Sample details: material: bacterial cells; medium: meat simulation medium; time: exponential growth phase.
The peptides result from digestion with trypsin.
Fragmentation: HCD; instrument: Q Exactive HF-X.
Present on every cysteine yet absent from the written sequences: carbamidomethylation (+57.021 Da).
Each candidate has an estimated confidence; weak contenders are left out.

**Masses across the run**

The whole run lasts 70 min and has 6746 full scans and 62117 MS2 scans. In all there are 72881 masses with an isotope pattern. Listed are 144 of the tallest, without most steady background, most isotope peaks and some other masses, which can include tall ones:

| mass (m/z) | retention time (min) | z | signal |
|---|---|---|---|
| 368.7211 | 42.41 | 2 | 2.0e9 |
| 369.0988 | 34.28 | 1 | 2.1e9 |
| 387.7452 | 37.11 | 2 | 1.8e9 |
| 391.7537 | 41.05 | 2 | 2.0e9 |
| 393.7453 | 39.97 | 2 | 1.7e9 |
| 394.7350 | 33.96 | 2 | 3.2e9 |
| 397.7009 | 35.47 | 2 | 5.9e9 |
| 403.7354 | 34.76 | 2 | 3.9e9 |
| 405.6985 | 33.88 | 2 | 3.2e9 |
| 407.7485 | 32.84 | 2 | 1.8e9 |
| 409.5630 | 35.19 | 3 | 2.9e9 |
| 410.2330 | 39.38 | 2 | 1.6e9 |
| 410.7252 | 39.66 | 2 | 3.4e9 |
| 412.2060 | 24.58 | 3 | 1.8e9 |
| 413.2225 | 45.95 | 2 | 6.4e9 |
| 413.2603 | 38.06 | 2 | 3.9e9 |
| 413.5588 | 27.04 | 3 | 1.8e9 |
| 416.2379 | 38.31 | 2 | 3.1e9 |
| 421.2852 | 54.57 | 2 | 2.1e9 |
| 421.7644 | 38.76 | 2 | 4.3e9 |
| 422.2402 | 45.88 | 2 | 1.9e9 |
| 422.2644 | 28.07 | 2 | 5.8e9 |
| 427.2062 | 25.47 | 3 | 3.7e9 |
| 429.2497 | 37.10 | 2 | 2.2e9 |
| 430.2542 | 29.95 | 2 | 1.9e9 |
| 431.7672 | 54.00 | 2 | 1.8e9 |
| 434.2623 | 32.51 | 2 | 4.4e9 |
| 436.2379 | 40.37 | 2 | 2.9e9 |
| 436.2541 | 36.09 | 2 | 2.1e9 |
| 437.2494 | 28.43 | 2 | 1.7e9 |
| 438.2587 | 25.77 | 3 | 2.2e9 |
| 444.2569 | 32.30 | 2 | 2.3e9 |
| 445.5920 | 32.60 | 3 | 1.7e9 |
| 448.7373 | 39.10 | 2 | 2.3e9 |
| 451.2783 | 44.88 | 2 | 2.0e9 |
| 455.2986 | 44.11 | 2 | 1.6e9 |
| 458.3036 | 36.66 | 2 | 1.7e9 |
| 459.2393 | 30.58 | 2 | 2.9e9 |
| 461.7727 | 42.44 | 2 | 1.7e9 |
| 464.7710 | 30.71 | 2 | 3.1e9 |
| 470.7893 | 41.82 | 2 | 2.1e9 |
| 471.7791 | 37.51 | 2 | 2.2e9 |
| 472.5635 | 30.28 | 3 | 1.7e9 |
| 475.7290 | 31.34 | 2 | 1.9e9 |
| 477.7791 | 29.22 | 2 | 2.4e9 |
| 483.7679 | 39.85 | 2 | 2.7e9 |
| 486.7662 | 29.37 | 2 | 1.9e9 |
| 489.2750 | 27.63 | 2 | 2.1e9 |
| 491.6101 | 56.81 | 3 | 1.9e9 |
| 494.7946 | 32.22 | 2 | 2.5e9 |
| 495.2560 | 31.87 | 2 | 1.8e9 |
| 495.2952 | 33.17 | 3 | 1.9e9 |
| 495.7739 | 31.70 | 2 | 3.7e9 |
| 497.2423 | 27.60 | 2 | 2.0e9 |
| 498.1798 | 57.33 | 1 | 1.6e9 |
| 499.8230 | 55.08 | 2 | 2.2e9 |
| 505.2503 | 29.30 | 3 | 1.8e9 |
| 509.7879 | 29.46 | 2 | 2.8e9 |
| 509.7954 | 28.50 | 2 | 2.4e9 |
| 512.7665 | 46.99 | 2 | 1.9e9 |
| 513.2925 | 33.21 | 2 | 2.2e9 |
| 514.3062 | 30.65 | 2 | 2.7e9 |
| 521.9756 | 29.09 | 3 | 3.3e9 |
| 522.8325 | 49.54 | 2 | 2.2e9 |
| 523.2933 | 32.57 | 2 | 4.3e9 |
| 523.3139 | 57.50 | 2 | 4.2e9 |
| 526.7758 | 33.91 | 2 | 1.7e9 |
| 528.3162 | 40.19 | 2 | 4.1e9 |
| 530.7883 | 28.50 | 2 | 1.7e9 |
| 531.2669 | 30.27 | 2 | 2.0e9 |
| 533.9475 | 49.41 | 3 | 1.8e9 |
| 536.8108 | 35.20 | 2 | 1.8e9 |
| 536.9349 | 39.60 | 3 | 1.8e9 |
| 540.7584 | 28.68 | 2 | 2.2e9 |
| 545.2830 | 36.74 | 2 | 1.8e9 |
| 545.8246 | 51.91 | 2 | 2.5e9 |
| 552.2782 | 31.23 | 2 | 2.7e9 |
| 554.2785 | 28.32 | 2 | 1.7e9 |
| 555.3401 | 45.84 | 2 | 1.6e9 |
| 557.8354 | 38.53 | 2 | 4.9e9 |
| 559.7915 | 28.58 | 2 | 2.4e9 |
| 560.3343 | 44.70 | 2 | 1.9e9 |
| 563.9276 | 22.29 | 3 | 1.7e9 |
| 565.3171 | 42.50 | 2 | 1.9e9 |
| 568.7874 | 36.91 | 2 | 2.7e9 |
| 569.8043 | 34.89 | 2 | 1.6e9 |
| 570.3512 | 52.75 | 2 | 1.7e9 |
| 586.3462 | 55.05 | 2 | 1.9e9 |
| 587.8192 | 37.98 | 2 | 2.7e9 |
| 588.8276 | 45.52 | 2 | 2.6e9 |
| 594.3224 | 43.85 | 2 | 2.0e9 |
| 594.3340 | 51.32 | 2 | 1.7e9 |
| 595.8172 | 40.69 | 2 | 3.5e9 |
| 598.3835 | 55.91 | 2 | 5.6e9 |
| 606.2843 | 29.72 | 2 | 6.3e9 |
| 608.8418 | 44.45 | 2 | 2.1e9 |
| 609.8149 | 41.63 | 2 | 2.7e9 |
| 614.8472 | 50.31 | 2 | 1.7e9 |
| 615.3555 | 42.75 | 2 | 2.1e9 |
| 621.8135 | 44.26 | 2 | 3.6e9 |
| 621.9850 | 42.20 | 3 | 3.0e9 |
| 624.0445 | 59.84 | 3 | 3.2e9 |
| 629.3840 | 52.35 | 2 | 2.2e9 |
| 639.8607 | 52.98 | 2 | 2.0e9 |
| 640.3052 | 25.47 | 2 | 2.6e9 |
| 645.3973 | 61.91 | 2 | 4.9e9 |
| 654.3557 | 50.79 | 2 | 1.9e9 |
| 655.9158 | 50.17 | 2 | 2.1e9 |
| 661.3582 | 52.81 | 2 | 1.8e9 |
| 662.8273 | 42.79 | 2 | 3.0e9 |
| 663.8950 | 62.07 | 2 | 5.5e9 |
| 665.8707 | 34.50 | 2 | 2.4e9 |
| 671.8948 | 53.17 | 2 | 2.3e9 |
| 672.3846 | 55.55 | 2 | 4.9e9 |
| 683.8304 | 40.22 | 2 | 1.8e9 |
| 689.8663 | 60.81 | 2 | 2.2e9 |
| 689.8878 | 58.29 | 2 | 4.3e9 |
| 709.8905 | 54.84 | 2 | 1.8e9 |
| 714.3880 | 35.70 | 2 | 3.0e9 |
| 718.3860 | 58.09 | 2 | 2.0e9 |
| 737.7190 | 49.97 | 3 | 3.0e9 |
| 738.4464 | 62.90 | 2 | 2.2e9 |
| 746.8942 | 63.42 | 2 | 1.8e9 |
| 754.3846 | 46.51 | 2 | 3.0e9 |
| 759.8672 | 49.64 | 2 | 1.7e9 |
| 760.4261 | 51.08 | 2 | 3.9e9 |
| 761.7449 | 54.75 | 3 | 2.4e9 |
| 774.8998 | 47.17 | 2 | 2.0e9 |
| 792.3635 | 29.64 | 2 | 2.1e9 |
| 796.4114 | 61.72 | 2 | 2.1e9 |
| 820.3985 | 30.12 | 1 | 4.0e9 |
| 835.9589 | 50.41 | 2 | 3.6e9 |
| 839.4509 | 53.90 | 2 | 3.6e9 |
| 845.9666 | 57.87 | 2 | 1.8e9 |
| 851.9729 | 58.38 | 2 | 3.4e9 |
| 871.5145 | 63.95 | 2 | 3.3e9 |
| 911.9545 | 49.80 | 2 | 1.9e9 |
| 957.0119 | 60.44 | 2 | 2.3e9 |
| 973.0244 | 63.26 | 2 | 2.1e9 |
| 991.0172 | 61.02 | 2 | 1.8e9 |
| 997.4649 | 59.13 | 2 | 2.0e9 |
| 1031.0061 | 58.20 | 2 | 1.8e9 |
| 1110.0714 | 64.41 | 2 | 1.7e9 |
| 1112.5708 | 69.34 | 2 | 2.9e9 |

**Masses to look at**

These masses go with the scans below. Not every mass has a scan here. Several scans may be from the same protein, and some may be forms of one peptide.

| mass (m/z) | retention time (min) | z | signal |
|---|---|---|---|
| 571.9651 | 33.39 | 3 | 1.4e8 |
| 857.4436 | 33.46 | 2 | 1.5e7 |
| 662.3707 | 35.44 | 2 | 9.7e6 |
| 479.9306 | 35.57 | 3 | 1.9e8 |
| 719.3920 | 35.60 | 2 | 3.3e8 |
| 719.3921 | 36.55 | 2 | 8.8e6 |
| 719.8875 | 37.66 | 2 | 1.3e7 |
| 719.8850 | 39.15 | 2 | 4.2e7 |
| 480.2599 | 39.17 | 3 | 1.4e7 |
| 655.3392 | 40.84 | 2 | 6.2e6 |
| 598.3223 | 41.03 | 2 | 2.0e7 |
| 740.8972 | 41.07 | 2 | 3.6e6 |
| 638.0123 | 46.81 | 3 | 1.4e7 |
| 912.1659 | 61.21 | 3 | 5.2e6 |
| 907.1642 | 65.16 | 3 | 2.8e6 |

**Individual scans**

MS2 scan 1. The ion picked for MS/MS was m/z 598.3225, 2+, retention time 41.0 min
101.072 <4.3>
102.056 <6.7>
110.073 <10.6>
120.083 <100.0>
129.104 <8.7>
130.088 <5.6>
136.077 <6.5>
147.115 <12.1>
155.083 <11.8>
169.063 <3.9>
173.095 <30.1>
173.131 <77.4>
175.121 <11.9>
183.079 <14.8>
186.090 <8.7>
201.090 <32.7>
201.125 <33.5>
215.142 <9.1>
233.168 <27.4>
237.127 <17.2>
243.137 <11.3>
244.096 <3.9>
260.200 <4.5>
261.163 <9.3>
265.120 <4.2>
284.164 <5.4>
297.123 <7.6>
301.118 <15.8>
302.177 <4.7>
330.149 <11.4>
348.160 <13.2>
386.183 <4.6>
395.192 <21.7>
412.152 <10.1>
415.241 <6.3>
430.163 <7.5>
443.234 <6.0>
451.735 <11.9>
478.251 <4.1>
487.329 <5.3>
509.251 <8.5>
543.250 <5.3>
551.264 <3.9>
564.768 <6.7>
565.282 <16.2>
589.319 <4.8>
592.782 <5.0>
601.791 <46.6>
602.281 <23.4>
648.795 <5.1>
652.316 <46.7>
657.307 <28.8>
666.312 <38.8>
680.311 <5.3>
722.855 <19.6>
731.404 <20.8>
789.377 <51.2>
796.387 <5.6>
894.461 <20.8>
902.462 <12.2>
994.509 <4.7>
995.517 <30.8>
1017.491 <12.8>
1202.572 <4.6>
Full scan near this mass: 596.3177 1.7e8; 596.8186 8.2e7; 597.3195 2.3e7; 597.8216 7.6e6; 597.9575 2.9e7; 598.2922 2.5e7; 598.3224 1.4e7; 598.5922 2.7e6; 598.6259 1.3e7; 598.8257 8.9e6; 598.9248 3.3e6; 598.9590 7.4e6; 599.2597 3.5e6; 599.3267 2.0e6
Candidate: SLTYEDQVIK (confidence 99%)
From: Stress response regulator gls24 homolog (CKN69_00100, A0A7Z8G6Y4)
Identified fragments: 101.072: Imm-Q; 102.056: Imm-E; 129.104: y1-H2O; 130.088: y1-NH3; 136.077: Imm-Y; 147.115: y1; 173.131: a2; 201.125: b2; 260.200: y2; 284.164: b3-H2O; 302.177: b3; 487.329: y4; 589.319: parent-H2O++; 731.404: y6; 894.461: y7; 995.517: y8

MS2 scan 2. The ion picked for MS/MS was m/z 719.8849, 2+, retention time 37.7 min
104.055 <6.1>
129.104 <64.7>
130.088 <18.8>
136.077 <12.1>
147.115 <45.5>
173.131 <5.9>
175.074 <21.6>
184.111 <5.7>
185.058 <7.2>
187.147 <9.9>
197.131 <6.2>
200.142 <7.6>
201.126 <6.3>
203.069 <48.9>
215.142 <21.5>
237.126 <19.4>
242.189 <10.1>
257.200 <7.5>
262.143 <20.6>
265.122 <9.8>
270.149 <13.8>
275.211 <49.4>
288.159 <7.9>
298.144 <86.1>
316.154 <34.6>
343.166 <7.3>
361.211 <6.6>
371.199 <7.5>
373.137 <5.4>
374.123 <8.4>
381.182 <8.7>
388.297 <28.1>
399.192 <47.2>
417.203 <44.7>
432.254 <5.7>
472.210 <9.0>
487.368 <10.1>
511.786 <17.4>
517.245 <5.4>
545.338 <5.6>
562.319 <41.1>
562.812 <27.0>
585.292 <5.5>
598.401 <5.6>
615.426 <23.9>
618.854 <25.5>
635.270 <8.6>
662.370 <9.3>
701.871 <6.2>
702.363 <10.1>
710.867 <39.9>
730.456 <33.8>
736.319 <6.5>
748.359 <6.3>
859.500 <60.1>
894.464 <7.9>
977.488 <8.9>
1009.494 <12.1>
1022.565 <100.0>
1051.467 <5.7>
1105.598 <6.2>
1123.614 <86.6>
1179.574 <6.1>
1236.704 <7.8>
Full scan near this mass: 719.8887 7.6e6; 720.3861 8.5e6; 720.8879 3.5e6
Candidate: N[Deamidated]SLTYEDQVIKK (confidence 99%)
From: Stress response regulator gls24 homolog (CKN69_00100, A0A7Z8G6Y4)
Identified fragments: 129.104: y1-H2O; 130.088: y1-NH3; 136.077: Imm-Y; 147.115: y1; 173.131: internal-SL-CO; 175.074: a2; 185.058: b2-H2O; 187.147: internal-LT-CO; 197.131: internal-LT-H2O; 201.126: internal-SL; 203.069: b2; 215.142: internal-LT; 237.126: internal-TY-CO; 242.189: internal-IK; 257.200: y2-H2O; 265.122: internal-TY; 275.211: y2; 288.159: a3; 298.144: b3-H2O; 316.154: b3; 343.166: internal-DQV; 388.297: y3; 399.192: b4-H2O; 417.203: b4; 472.210: internal-EDQV; 487.368: y4; 511.786: y8++; 598.401: y5-NH3; 615.426: y5; 618.854: y10++; 662.370: y11++; 730.456: y6; 859.500: y7; 1022.565: y8; 1051.467: b9; 1105.598: y9-H2O; 1123.614: y9; 1236.704: y10

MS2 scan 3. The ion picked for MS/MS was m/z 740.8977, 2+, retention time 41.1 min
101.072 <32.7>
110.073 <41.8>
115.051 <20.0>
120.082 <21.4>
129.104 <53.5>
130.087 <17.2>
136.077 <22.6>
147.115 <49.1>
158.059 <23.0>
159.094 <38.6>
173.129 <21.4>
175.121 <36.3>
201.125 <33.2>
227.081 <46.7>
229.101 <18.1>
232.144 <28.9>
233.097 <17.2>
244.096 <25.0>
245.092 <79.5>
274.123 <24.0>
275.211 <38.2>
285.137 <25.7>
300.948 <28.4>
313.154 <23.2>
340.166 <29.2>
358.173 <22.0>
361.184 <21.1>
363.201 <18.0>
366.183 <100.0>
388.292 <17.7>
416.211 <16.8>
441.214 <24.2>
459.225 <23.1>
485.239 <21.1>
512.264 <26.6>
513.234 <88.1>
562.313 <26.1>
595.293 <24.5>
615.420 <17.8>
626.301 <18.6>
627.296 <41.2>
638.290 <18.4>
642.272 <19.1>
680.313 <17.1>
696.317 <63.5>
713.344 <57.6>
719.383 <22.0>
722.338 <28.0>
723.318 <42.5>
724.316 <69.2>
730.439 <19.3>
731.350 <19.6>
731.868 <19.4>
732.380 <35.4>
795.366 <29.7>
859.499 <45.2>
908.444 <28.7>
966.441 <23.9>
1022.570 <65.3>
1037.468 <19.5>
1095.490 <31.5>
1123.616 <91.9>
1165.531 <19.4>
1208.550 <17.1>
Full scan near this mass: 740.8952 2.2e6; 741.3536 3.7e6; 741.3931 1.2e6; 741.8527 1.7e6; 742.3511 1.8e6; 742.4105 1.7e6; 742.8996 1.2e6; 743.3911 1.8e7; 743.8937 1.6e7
Relative to scan 2, the neutral mass is about 42.03 Da heavier. Recurring here: that scan's y1, y2, y3, y5, y6, y7, y8 and y9. Moved by the same mass: that scan's b2 to 245.092, b3 to 358.173, b4 to 459.225.
Candidate: [Carbamyl]-NSLTYEDQVIKK (confidence 85%)
From: Stress response regulator gls24 homolog (CKN69_00100, A0A7Z8G6Y4)
Identified fragments: 101.072: Imm-Q; 129.104: y1-H2O; 130.087: y1-NH3; 136.077: Imm-Y; 147.115: y1; 158.059: b1; 227.081: b2-H2O; 245.092: b2; 275.211: y2; 340.166: b3-H2O; 358.173: b3; 388.292: y3; 441.214: b4-H2O; 459.225: b4; 562.313: y9++; 615.420: y5; 730.439: y6; 732.380: parent-NH3++; 859.499: y7; 1022.570: y8; 1123.616: y9

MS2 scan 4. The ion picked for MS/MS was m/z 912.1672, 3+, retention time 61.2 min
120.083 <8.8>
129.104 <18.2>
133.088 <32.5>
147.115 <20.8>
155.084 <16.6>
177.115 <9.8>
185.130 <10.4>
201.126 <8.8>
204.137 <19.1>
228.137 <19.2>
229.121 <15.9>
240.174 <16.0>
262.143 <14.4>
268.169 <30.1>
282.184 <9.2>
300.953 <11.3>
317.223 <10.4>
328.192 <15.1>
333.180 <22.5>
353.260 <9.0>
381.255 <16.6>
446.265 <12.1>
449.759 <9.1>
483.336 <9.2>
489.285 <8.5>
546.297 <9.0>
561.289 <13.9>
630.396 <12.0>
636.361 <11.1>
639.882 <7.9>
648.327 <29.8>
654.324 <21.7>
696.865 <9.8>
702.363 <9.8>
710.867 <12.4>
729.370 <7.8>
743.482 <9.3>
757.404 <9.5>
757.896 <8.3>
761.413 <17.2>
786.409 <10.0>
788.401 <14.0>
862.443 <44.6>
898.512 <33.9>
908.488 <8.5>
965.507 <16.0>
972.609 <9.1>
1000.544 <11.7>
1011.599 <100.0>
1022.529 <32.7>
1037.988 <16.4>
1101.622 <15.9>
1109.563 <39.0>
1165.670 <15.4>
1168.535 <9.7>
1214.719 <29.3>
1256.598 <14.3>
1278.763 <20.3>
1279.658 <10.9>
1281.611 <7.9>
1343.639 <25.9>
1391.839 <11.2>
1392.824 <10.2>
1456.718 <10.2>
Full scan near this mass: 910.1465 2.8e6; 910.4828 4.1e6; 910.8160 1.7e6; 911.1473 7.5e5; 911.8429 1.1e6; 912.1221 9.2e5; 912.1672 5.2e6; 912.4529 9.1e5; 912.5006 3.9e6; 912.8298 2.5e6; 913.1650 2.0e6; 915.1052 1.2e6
Candidate: KIAGIATNEIPGILSM[Oxidation]SGGFISDIADK (confidence 90%)
From: Stress response regulator gls24 homolog (CKN69_00100, A0A7Z8G6Y4)
Identified fragments: 120.083: Imm-F; 129.104: y1-H2O; 147.115: y1; 155.084: internal-PG; 177.115: b4-NH3++; 185.130: internal-IA; 201.126: internal-LS; 229.121: internal-DI; 262.143: y2; 268.169: internal-IPG; 333.180: y3; 381.255: internal-IPGI; 446.265: y4; 449.759: b9++; 483.336: b5; 639.882: b13++; 648.327: y6; 761.413: y7; 862.443: y17++; 898.512: b9; 908.488: y8; 965.507: y9; 1011.599: b10; 1022.529: y10; 1109.563: y11; 1165.670: b12; 1256.598: y12; 1278.763: b13; 1343.639: y13; 1391.839: b14; 1456.718: y14

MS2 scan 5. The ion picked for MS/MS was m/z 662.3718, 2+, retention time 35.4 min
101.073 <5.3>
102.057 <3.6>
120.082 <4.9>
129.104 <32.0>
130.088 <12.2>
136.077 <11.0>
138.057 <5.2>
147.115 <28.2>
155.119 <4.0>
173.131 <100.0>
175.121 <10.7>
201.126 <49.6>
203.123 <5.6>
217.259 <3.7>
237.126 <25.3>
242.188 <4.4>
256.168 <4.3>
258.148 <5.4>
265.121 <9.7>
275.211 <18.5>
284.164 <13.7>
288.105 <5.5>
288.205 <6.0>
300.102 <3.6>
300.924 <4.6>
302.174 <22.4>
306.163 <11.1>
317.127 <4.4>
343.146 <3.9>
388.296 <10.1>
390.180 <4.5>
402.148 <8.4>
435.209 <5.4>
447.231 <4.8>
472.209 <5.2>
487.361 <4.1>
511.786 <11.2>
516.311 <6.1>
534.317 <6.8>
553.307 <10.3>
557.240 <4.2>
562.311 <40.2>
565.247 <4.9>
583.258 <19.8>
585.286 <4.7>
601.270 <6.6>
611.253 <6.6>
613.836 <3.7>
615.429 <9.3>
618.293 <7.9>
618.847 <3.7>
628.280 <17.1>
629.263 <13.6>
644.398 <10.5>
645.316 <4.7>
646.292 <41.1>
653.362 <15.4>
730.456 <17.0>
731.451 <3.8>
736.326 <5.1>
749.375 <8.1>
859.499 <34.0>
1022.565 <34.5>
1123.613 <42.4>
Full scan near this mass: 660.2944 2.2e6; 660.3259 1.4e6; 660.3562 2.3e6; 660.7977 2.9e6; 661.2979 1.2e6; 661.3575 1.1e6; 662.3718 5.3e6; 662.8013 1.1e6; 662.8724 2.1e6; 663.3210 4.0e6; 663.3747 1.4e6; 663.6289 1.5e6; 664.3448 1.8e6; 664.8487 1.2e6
Relative to scan 1, this peptide measures about 128.10 Da heavier. The peaks in common include that scan's b2, b3 and y1. Moved by the same mass: that scan's y2 to 388.296 (y3 here), y4 to 615.429 (y5 here), y6 to 859.499 (y7 here), y7 to 1022.565 (y8 here), y8 to 1123.613 (y9 here).
Candidate: SLTYEDQVIKK (confidence 99%)
From: Stress response regulator gls24 homolog (CKN69_00100, A0A7Z8G6Y4)
Identified fragments: 101.073: Imm-Q; 102.057: Imm-E; 129.104: y1-H2O; 130.088: y1-NH3; 136.077: Imm-Y; 147.115: y1; 173.131: a2; 201.126: b2; 237.126: internal-TY-CO; 242.188: internal-IK; 265.121: internal-TY; 275.211: y2; 284.164: b3-H2O; 302.174: b3; 388.296: y3; 447.231: b4-H2O; 472.209: internal-EDQV; 487.361: y4; 511.786: y8++; 553.307: y9-H2O++; 562.311: y9++; 615.429: y5; 618.847: y10++; 653.362: parent-H2O++; 730.456: y6; 859.499: y7; 1022.565: y8; 1123.613: y9

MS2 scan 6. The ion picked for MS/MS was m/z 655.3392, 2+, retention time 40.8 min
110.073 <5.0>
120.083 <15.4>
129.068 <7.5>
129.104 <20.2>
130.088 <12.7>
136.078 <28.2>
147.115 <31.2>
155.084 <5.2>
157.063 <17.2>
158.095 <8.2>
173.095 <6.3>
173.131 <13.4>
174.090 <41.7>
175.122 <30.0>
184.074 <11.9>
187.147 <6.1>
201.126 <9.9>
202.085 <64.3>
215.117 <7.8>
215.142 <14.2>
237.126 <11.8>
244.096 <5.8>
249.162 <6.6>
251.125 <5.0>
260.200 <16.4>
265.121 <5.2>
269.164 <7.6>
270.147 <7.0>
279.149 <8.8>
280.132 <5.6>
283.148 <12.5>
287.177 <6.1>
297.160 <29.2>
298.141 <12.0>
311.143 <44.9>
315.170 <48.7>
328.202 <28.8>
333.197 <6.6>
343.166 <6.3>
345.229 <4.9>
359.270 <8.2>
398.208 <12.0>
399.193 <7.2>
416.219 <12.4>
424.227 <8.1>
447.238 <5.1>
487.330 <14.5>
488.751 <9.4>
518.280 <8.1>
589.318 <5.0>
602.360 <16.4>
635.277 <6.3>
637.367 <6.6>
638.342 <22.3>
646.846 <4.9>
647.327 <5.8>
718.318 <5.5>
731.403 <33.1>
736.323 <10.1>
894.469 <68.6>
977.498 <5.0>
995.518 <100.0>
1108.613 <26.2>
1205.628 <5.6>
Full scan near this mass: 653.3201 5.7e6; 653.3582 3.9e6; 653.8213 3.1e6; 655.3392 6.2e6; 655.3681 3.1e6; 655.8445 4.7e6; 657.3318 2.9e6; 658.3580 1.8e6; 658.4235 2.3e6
Compared with scan 1, the neutral mass is about 114.03 Da heavier. Shared peaks include scan 1's y1, y2, y4, y6, y7 and y8. Moved by the same mass: scan 1's b3 to 416.219 (b4 here).
Candidate: NSLTYEDQVIK (confidence 90%)
From: Stress response regulator gls24 homolog (CKN69_00100, A0A7Z8G6Y4)
Identified fragments: 129.104: y1-H2O; 130.088: y1-NH3; 136.078: Imm-Y; 147.115: y1; 173.131: internal-SL-CO; 174.090: a2; 184.074: b2-H2O; 187.147: internal-LT-CO; 201.126: internal-SL; 202.085: b2; 215.142: internal-LT; 237.126: internal-TY-CO; 244.096: internal-DQ; 260.200: y2; 265.121: internal-TY; 287.177: a3; 297.160: b3-H2O; 298.141: b3-NH3; 315.170: b3; 343.166: internal-DQV; 359.270: y3; 398.208: b4-H2O; 399.193: b4-NH3; 416.219: b4; 487.330: y4; 589.318: y10-H2O++; 602.360: y5; 731.403: y6; 894.469: y7; 977.498: y8-H2O; 995.518: y8; 1108.613: y9

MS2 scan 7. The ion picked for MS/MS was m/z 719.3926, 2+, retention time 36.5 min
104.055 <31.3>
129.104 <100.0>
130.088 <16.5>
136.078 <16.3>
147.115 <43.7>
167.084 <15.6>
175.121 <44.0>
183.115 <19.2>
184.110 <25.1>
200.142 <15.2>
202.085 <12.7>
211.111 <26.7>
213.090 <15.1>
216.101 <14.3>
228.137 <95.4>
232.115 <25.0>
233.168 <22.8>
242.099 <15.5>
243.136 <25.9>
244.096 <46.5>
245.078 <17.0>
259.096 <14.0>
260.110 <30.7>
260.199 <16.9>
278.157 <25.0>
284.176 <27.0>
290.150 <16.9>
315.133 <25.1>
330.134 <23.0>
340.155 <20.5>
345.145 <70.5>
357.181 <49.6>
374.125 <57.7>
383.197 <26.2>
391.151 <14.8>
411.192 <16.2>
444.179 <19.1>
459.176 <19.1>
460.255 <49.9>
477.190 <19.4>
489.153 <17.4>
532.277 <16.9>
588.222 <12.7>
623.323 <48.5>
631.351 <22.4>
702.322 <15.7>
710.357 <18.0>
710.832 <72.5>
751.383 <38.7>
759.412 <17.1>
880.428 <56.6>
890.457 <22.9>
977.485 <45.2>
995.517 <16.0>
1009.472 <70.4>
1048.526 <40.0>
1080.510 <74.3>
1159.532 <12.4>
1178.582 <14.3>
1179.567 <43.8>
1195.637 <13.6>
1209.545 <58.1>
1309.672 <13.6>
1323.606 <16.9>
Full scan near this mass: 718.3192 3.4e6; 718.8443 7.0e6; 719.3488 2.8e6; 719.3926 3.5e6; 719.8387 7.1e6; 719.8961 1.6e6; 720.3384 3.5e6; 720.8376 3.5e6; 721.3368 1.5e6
Against scan 6, the neutral mass is about 128.11 Da heavier. Recurring here: that scan's y1, y2 and y8.
Candidate: KNSLTYEDQVIK (confidence 85%)
From: Stress response regulator gls24 homolog (CKN69_00100, A0A7Z8G6Y4)
Identified fragments: 129.104: y1-H2O; 130.088: y1-NH3; 136.078: Imm-Y; 147.115: y1; 260.199: y2; 995.517: y8; 1178.582: b10; 1195.637: y10; 1309.672: y11

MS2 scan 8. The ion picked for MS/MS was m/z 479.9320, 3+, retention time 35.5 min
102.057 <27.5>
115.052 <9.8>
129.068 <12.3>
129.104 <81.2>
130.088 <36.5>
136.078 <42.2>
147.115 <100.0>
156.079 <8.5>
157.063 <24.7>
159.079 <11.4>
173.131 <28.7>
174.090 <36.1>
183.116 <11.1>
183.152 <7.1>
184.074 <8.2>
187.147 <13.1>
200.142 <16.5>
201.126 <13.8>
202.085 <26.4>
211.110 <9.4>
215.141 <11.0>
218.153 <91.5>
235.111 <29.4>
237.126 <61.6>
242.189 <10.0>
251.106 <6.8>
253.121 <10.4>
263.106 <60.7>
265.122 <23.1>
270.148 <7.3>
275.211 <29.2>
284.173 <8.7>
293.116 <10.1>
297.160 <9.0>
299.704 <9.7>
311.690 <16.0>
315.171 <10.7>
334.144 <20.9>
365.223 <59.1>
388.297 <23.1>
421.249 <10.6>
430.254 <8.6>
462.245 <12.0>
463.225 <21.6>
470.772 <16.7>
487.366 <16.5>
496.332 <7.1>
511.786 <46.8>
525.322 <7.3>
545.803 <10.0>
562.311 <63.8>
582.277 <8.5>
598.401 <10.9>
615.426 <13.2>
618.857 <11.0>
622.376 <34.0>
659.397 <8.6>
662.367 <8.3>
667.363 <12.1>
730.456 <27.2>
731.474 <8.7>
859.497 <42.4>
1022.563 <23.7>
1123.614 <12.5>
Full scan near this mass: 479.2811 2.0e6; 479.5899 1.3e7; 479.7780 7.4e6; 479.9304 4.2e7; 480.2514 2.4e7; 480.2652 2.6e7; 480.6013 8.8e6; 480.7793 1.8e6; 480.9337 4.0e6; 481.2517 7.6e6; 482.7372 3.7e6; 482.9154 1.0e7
Against scan 2, this peptide measures about 0.98 Da lighter. The peaks in common include scan 2's y5, y6, y7, y8, y8++, y9, y10++ and y11++. Shifted by that mass: that scan's b2 to 202.085, b3 to 315.171.
Candidate: NSLTYEDQVIKK (confidence 99%)
From: Stress response regulator gls24 homolog (CKN69_00100, A0A7Z8G6Y4)
Identified fragments: 102.057: Imm-E; 129.104: y1-H2O; 130.088: y1-NH3; 136.078: Imm-Y; 147.115: y1; 173.131: internal-SL-CO; 174.090: a2; 183.116: internal-SL-H2O; 184.074: b2-H2O; 187.147: internal-LT-CO; 201.126: internal-SL; 202.085: b2; 215.141: internal-LT; 237.126: internal-TY-CO; 242.189: internal-IK; 265.122: internal-TY; 275.211: y2; 293.116: internal-YE; 297.160: b3-H2O; 299.704: y5-NH3++; 315.171: b3; 388.297: y3; 421.249: y7-H2O++; 430.254: y7++; 487.366: y4; 511.786: y8++; 562.311: y9++; 598.401: y5-NH3; 615.426: y5; 618.857: y10++; 662.367: y11++; 730.456: y6; 859.497: y7; 1022.563: y8; 1123.614: y9

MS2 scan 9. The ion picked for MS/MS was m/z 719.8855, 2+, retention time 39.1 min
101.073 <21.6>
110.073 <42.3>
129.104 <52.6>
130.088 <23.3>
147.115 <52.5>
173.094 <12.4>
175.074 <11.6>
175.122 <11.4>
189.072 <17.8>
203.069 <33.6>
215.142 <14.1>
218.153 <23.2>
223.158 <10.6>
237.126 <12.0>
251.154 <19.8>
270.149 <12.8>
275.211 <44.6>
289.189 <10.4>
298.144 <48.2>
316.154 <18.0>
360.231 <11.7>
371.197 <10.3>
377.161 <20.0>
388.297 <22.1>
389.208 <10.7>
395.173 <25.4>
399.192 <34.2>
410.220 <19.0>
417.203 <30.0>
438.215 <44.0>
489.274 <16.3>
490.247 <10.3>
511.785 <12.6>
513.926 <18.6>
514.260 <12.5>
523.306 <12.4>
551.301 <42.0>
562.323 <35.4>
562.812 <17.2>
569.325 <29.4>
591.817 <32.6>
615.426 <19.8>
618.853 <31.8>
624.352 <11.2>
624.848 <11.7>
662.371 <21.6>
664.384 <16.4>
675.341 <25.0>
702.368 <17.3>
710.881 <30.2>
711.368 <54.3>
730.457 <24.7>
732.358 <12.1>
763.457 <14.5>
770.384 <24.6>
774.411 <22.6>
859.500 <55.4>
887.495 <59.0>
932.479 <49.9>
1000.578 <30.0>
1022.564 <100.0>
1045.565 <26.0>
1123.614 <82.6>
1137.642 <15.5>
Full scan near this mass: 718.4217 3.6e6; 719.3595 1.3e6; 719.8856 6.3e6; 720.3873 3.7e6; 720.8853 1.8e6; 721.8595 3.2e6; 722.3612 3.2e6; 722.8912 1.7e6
The same precursor as scan 2. The peaks in common include scan 2's y5, y6, y7, y8, y8++, y9, y10++ and y11++.
Candidate: N[Deamidated]SLTYEDQVIKK (confidence 99%)
From: Stress response regulator gls24 homolog (CKN69_00100, A0A7Z8G6Y4)
Identified fragments: 101.073: Imm-Q; 129.104: y1-H2O; 130.088: y1-NH3; 147.115: y1; 175.074: a2; 203.069: b2; 215.142: internal-LT; 275.211: y2; 298.144: b3-H2O; 316.154: b3; 388.297: y3; 389.208: a4; 399.192: b4-H2O; 417.203: b4; 511.785: y8++; 615.426: y5; 618.853: y10++; 662.371: y11++; 710.881: parent-H2O++; 711.368: parent-NH3++; 730.457: y6; 859.500: y7; 1022.564: y8; 1123.614: y9

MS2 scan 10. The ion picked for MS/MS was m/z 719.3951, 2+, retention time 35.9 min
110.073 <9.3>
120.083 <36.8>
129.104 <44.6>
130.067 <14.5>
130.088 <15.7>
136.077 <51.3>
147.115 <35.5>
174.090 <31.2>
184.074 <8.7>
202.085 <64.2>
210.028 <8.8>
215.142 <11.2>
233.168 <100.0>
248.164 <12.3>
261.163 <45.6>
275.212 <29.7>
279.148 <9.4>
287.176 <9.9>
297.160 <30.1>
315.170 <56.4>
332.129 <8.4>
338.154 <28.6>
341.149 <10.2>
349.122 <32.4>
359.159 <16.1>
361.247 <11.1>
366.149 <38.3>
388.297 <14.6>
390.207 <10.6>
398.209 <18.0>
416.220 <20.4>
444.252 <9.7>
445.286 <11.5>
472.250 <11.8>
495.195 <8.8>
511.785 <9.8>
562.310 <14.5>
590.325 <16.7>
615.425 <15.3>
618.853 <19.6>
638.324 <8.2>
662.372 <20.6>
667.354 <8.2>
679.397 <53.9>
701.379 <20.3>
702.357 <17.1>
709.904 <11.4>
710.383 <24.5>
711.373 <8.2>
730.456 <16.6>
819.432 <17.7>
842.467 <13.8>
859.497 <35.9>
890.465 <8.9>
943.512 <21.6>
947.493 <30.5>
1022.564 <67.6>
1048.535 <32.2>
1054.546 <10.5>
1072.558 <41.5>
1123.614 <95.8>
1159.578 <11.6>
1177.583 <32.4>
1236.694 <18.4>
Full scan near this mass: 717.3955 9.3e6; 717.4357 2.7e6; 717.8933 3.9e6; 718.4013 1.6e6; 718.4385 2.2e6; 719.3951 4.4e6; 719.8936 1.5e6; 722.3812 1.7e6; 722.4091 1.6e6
Same neutral mass as scan 8, in a different charge state and at about the same time. Shared peaks include that scan's y6, y7, y8, y8++, y9, y9++, y10++ and y11++.
Candidate: NSLTYEDQVIKK (confidence 99%)
From: Stress response regulator gls24 homolog (CKN69_00100, A0A7Z8G6Y4)
Identified fragments: 129.104: y1-H2O; 130.088: y1-NH3; 136.077: Imm-Y; 147.115: y1; 174.090: a2; 184.074: b2-H2O; 202.085: b2; 215.142: internal-LT; 275.212: y2; 287.176: a3; 297.160: b3-H2O; 315.170: b3; 388.297: y3; 398.209: b4-H2O; 416.220: b4; 511.785: y8++; 562.310: y9++; 615.425: y5; 618.853: y10++; 662.372: y11++; 710.383: parent-H2O++; 730.456: y6; 842.467: y7-NH3; 859.497: y7; 1022.564: y8; 1123.614: y9; 1236.694: y10

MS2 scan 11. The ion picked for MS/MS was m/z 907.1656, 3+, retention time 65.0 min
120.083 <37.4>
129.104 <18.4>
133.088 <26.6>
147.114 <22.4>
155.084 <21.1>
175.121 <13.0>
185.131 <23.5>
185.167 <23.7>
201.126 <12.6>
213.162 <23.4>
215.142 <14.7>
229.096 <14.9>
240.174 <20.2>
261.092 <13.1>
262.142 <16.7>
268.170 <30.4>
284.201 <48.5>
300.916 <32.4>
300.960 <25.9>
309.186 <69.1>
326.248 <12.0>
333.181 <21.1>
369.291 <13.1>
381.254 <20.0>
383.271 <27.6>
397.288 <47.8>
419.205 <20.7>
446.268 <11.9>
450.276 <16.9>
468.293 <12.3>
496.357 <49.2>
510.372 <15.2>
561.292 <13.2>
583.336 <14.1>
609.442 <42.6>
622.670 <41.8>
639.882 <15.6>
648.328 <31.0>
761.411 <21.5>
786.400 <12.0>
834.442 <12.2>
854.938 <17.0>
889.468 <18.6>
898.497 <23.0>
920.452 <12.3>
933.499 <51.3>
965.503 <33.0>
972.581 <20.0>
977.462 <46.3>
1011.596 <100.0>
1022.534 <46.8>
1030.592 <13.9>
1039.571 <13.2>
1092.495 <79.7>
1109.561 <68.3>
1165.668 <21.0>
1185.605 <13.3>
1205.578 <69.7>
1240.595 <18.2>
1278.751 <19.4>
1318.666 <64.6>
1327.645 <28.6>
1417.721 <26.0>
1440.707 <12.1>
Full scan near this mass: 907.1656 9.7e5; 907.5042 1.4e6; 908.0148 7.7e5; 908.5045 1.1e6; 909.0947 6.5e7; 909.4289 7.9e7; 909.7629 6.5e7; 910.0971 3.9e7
Candidate: KIAGIATNEIPGILSMSGGFISDIADK as its M+1 isotope (confidence 99%)
From: Stress response regulator gls24 homolog (CKN69_00100, A0A7Z8G6Y4)
Identified fragments: 120.083: Imm-F; 129.104: y1-H2O; 147.114: y1; 262.142: y2; 268.170: internal-IPG; 284.201: internal-GIL; 333.181: y3; 381.254: internal-IPGI; 446.268: y4; 561.292: y5; 583.336: b12++; 639.882: b13++; 648.328: y6; 761.411: y7; 898.497: b9; 965.503: y9; 1011.596: b10; 1022.534: y10; 1109.561: y11; 1165.668: b12; 1240.595: y12; 1278.751: b13; 1327.645: y13; 1440.707: y14

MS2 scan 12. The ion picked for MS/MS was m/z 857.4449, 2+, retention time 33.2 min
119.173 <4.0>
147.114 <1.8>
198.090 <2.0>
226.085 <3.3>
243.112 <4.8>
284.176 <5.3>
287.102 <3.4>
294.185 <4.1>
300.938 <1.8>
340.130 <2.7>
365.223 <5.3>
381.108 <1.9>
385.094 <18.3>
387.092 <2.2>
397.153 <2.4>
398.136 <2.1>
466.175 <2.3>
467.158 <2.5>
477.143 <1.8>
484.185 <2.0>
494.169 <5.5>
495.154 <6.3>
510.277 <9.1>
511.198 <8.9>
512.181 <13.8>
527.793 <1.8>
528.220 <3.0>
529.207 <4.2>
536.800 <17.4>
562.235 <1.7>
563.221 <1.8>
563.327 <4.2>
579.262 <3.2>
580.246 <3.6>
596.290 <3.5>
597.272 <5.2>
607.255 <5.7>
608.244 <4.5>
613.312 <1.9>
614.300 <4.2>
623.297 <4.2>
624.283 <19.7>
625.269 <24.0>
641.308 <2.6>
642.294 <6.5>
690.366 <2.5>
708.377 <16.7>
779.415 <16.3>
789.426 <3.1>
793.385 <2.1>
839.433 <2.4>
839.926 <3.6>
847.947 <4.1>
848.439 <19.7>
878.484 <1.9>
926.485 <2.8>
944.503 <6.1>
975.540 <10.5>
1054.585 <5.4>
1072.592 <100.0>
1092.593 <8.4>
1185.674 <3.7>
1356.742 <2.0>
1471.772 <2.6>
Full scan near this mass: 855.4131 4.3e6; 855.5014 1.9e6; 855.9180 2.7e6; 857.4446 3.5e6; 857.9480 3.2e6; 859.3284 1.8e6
Candidate: QNN[Deamidated]GNIPPVAPTPEHK (confidence 98%)
From: Stress response regulator gls24 homolog (CKN69_00100, A0A7Z8G6Y4)
Identified fragments: 147.114: y1; 226.085: b2-NH3; 243.112: b2; 284.176: y2; 287.102: internal-NN[Deamidated]G; 294.185: internal-PPV; 340.130: b3-H2O; 365.223: internal-PPVA; 397.153: b4-H2O; 398.136: b4-NH3; 510.277: y4; 511.198: b5-H2O; 512.181: b5-NH3; 527.793: y10-H2O++; 529.207: b5; 536.800: y10++; 563.327: internal-PPVAPT; 614.300: a6; 624.283: b6-H2O; 625.269: b6-NH3; 642.294: b6; 690.366: y6-H2O; 708.377: y6; 779.415: y7; 848.439: parent-H2O++; 878.484: y8; 975.540: y9; 1054.585: y10-H2O; 1072.592: y10; 1185.674: y11; 1356.742: y13; 1471.772: y14

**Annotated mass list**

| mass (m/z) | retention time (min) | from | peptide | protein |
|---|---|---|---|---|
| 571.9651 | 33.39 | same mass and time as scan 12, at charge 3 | QNN[Deamidated]GNIPPVAPTPEHK | Stress response regulator gls24 homolog (A0A7Z8G6Y4) |
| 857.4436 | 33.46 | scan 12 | QNN[Deamidated]GNIPPVAPTPEHK | Stress response regulator gls24 homolog (A0A7Z8G6Y4) |
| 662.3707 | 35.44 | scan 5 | SLTYEDQVIKK | Stress response regulator gls24 homolog (A0A7Z8G6Y4) |
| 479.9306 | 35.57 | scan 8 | NSLTYEDQVIKK | Stress response regulator gls24 homolog (A0A7Z8G6Y4) |
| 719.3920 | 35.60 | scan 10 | NSLTYEDQVIKK | Stress response regulator gls24 homolog (A0A7Z8G6Y4) |
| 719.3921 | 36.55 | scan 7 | KNSLTYEDQVIK | Stress response regulator gls24 homolog (A0A7Z8G6Y4) |
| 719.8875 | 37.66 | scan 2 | N[Deamidated]SLTYEDQVIKK | Stress response regulator gls24 homolog (A0A7Z8G6Y4) |
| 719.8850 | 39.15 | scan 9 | N[Deamidated]SLTYEDQVIKK | Stress response regulator gls24 homolog (A0A7Z8G6Y4) |
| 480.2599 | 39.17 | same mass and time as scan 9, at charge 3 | N[Deamidated]SLTYEDQVIKK | Stress response regulator gls24 homolog (A0A7Z8G6Y4) |
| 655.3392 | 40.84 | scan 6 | NSLTYEDQVIK | Stress response regulator gls24 homolog (A0A7Z8G6Y4) |
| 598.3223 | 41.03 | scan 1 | SLTYEDQVIK | Stress response regulator gls24 homolog (A0A7Z8G6Y4) |
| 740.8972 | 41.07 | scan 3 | [Carbamyl]-NSLTYEDQVIKK | Stress response regulator gls24 homolog (A0A7Z8G6Y4) |
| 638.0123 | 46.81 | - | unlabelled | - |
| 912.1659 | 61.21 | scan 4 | KIAGIATNEIPGILSM[Oxidation]SGGFISDIADK | Stress response regulator gls24 homolog (A0A7Z8G6Y4) |
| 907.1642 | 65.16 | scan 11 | KIAGIATNEIPGILSMSGGFISDIADK as its M+1 isotope | Stress response regulator gls24 homolog (A0A7Z8G6Y4) |

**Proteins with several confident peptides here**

- Scans 1, 2, 3, 4, 5, 6, 7, 8, 9, 10, 11 and 12: 7 peptides of Stress response regulator gls24 homolog (CKN69_00100, A0A7Z8G6Y4). These scans cover residues 9-62 of its 165 residues.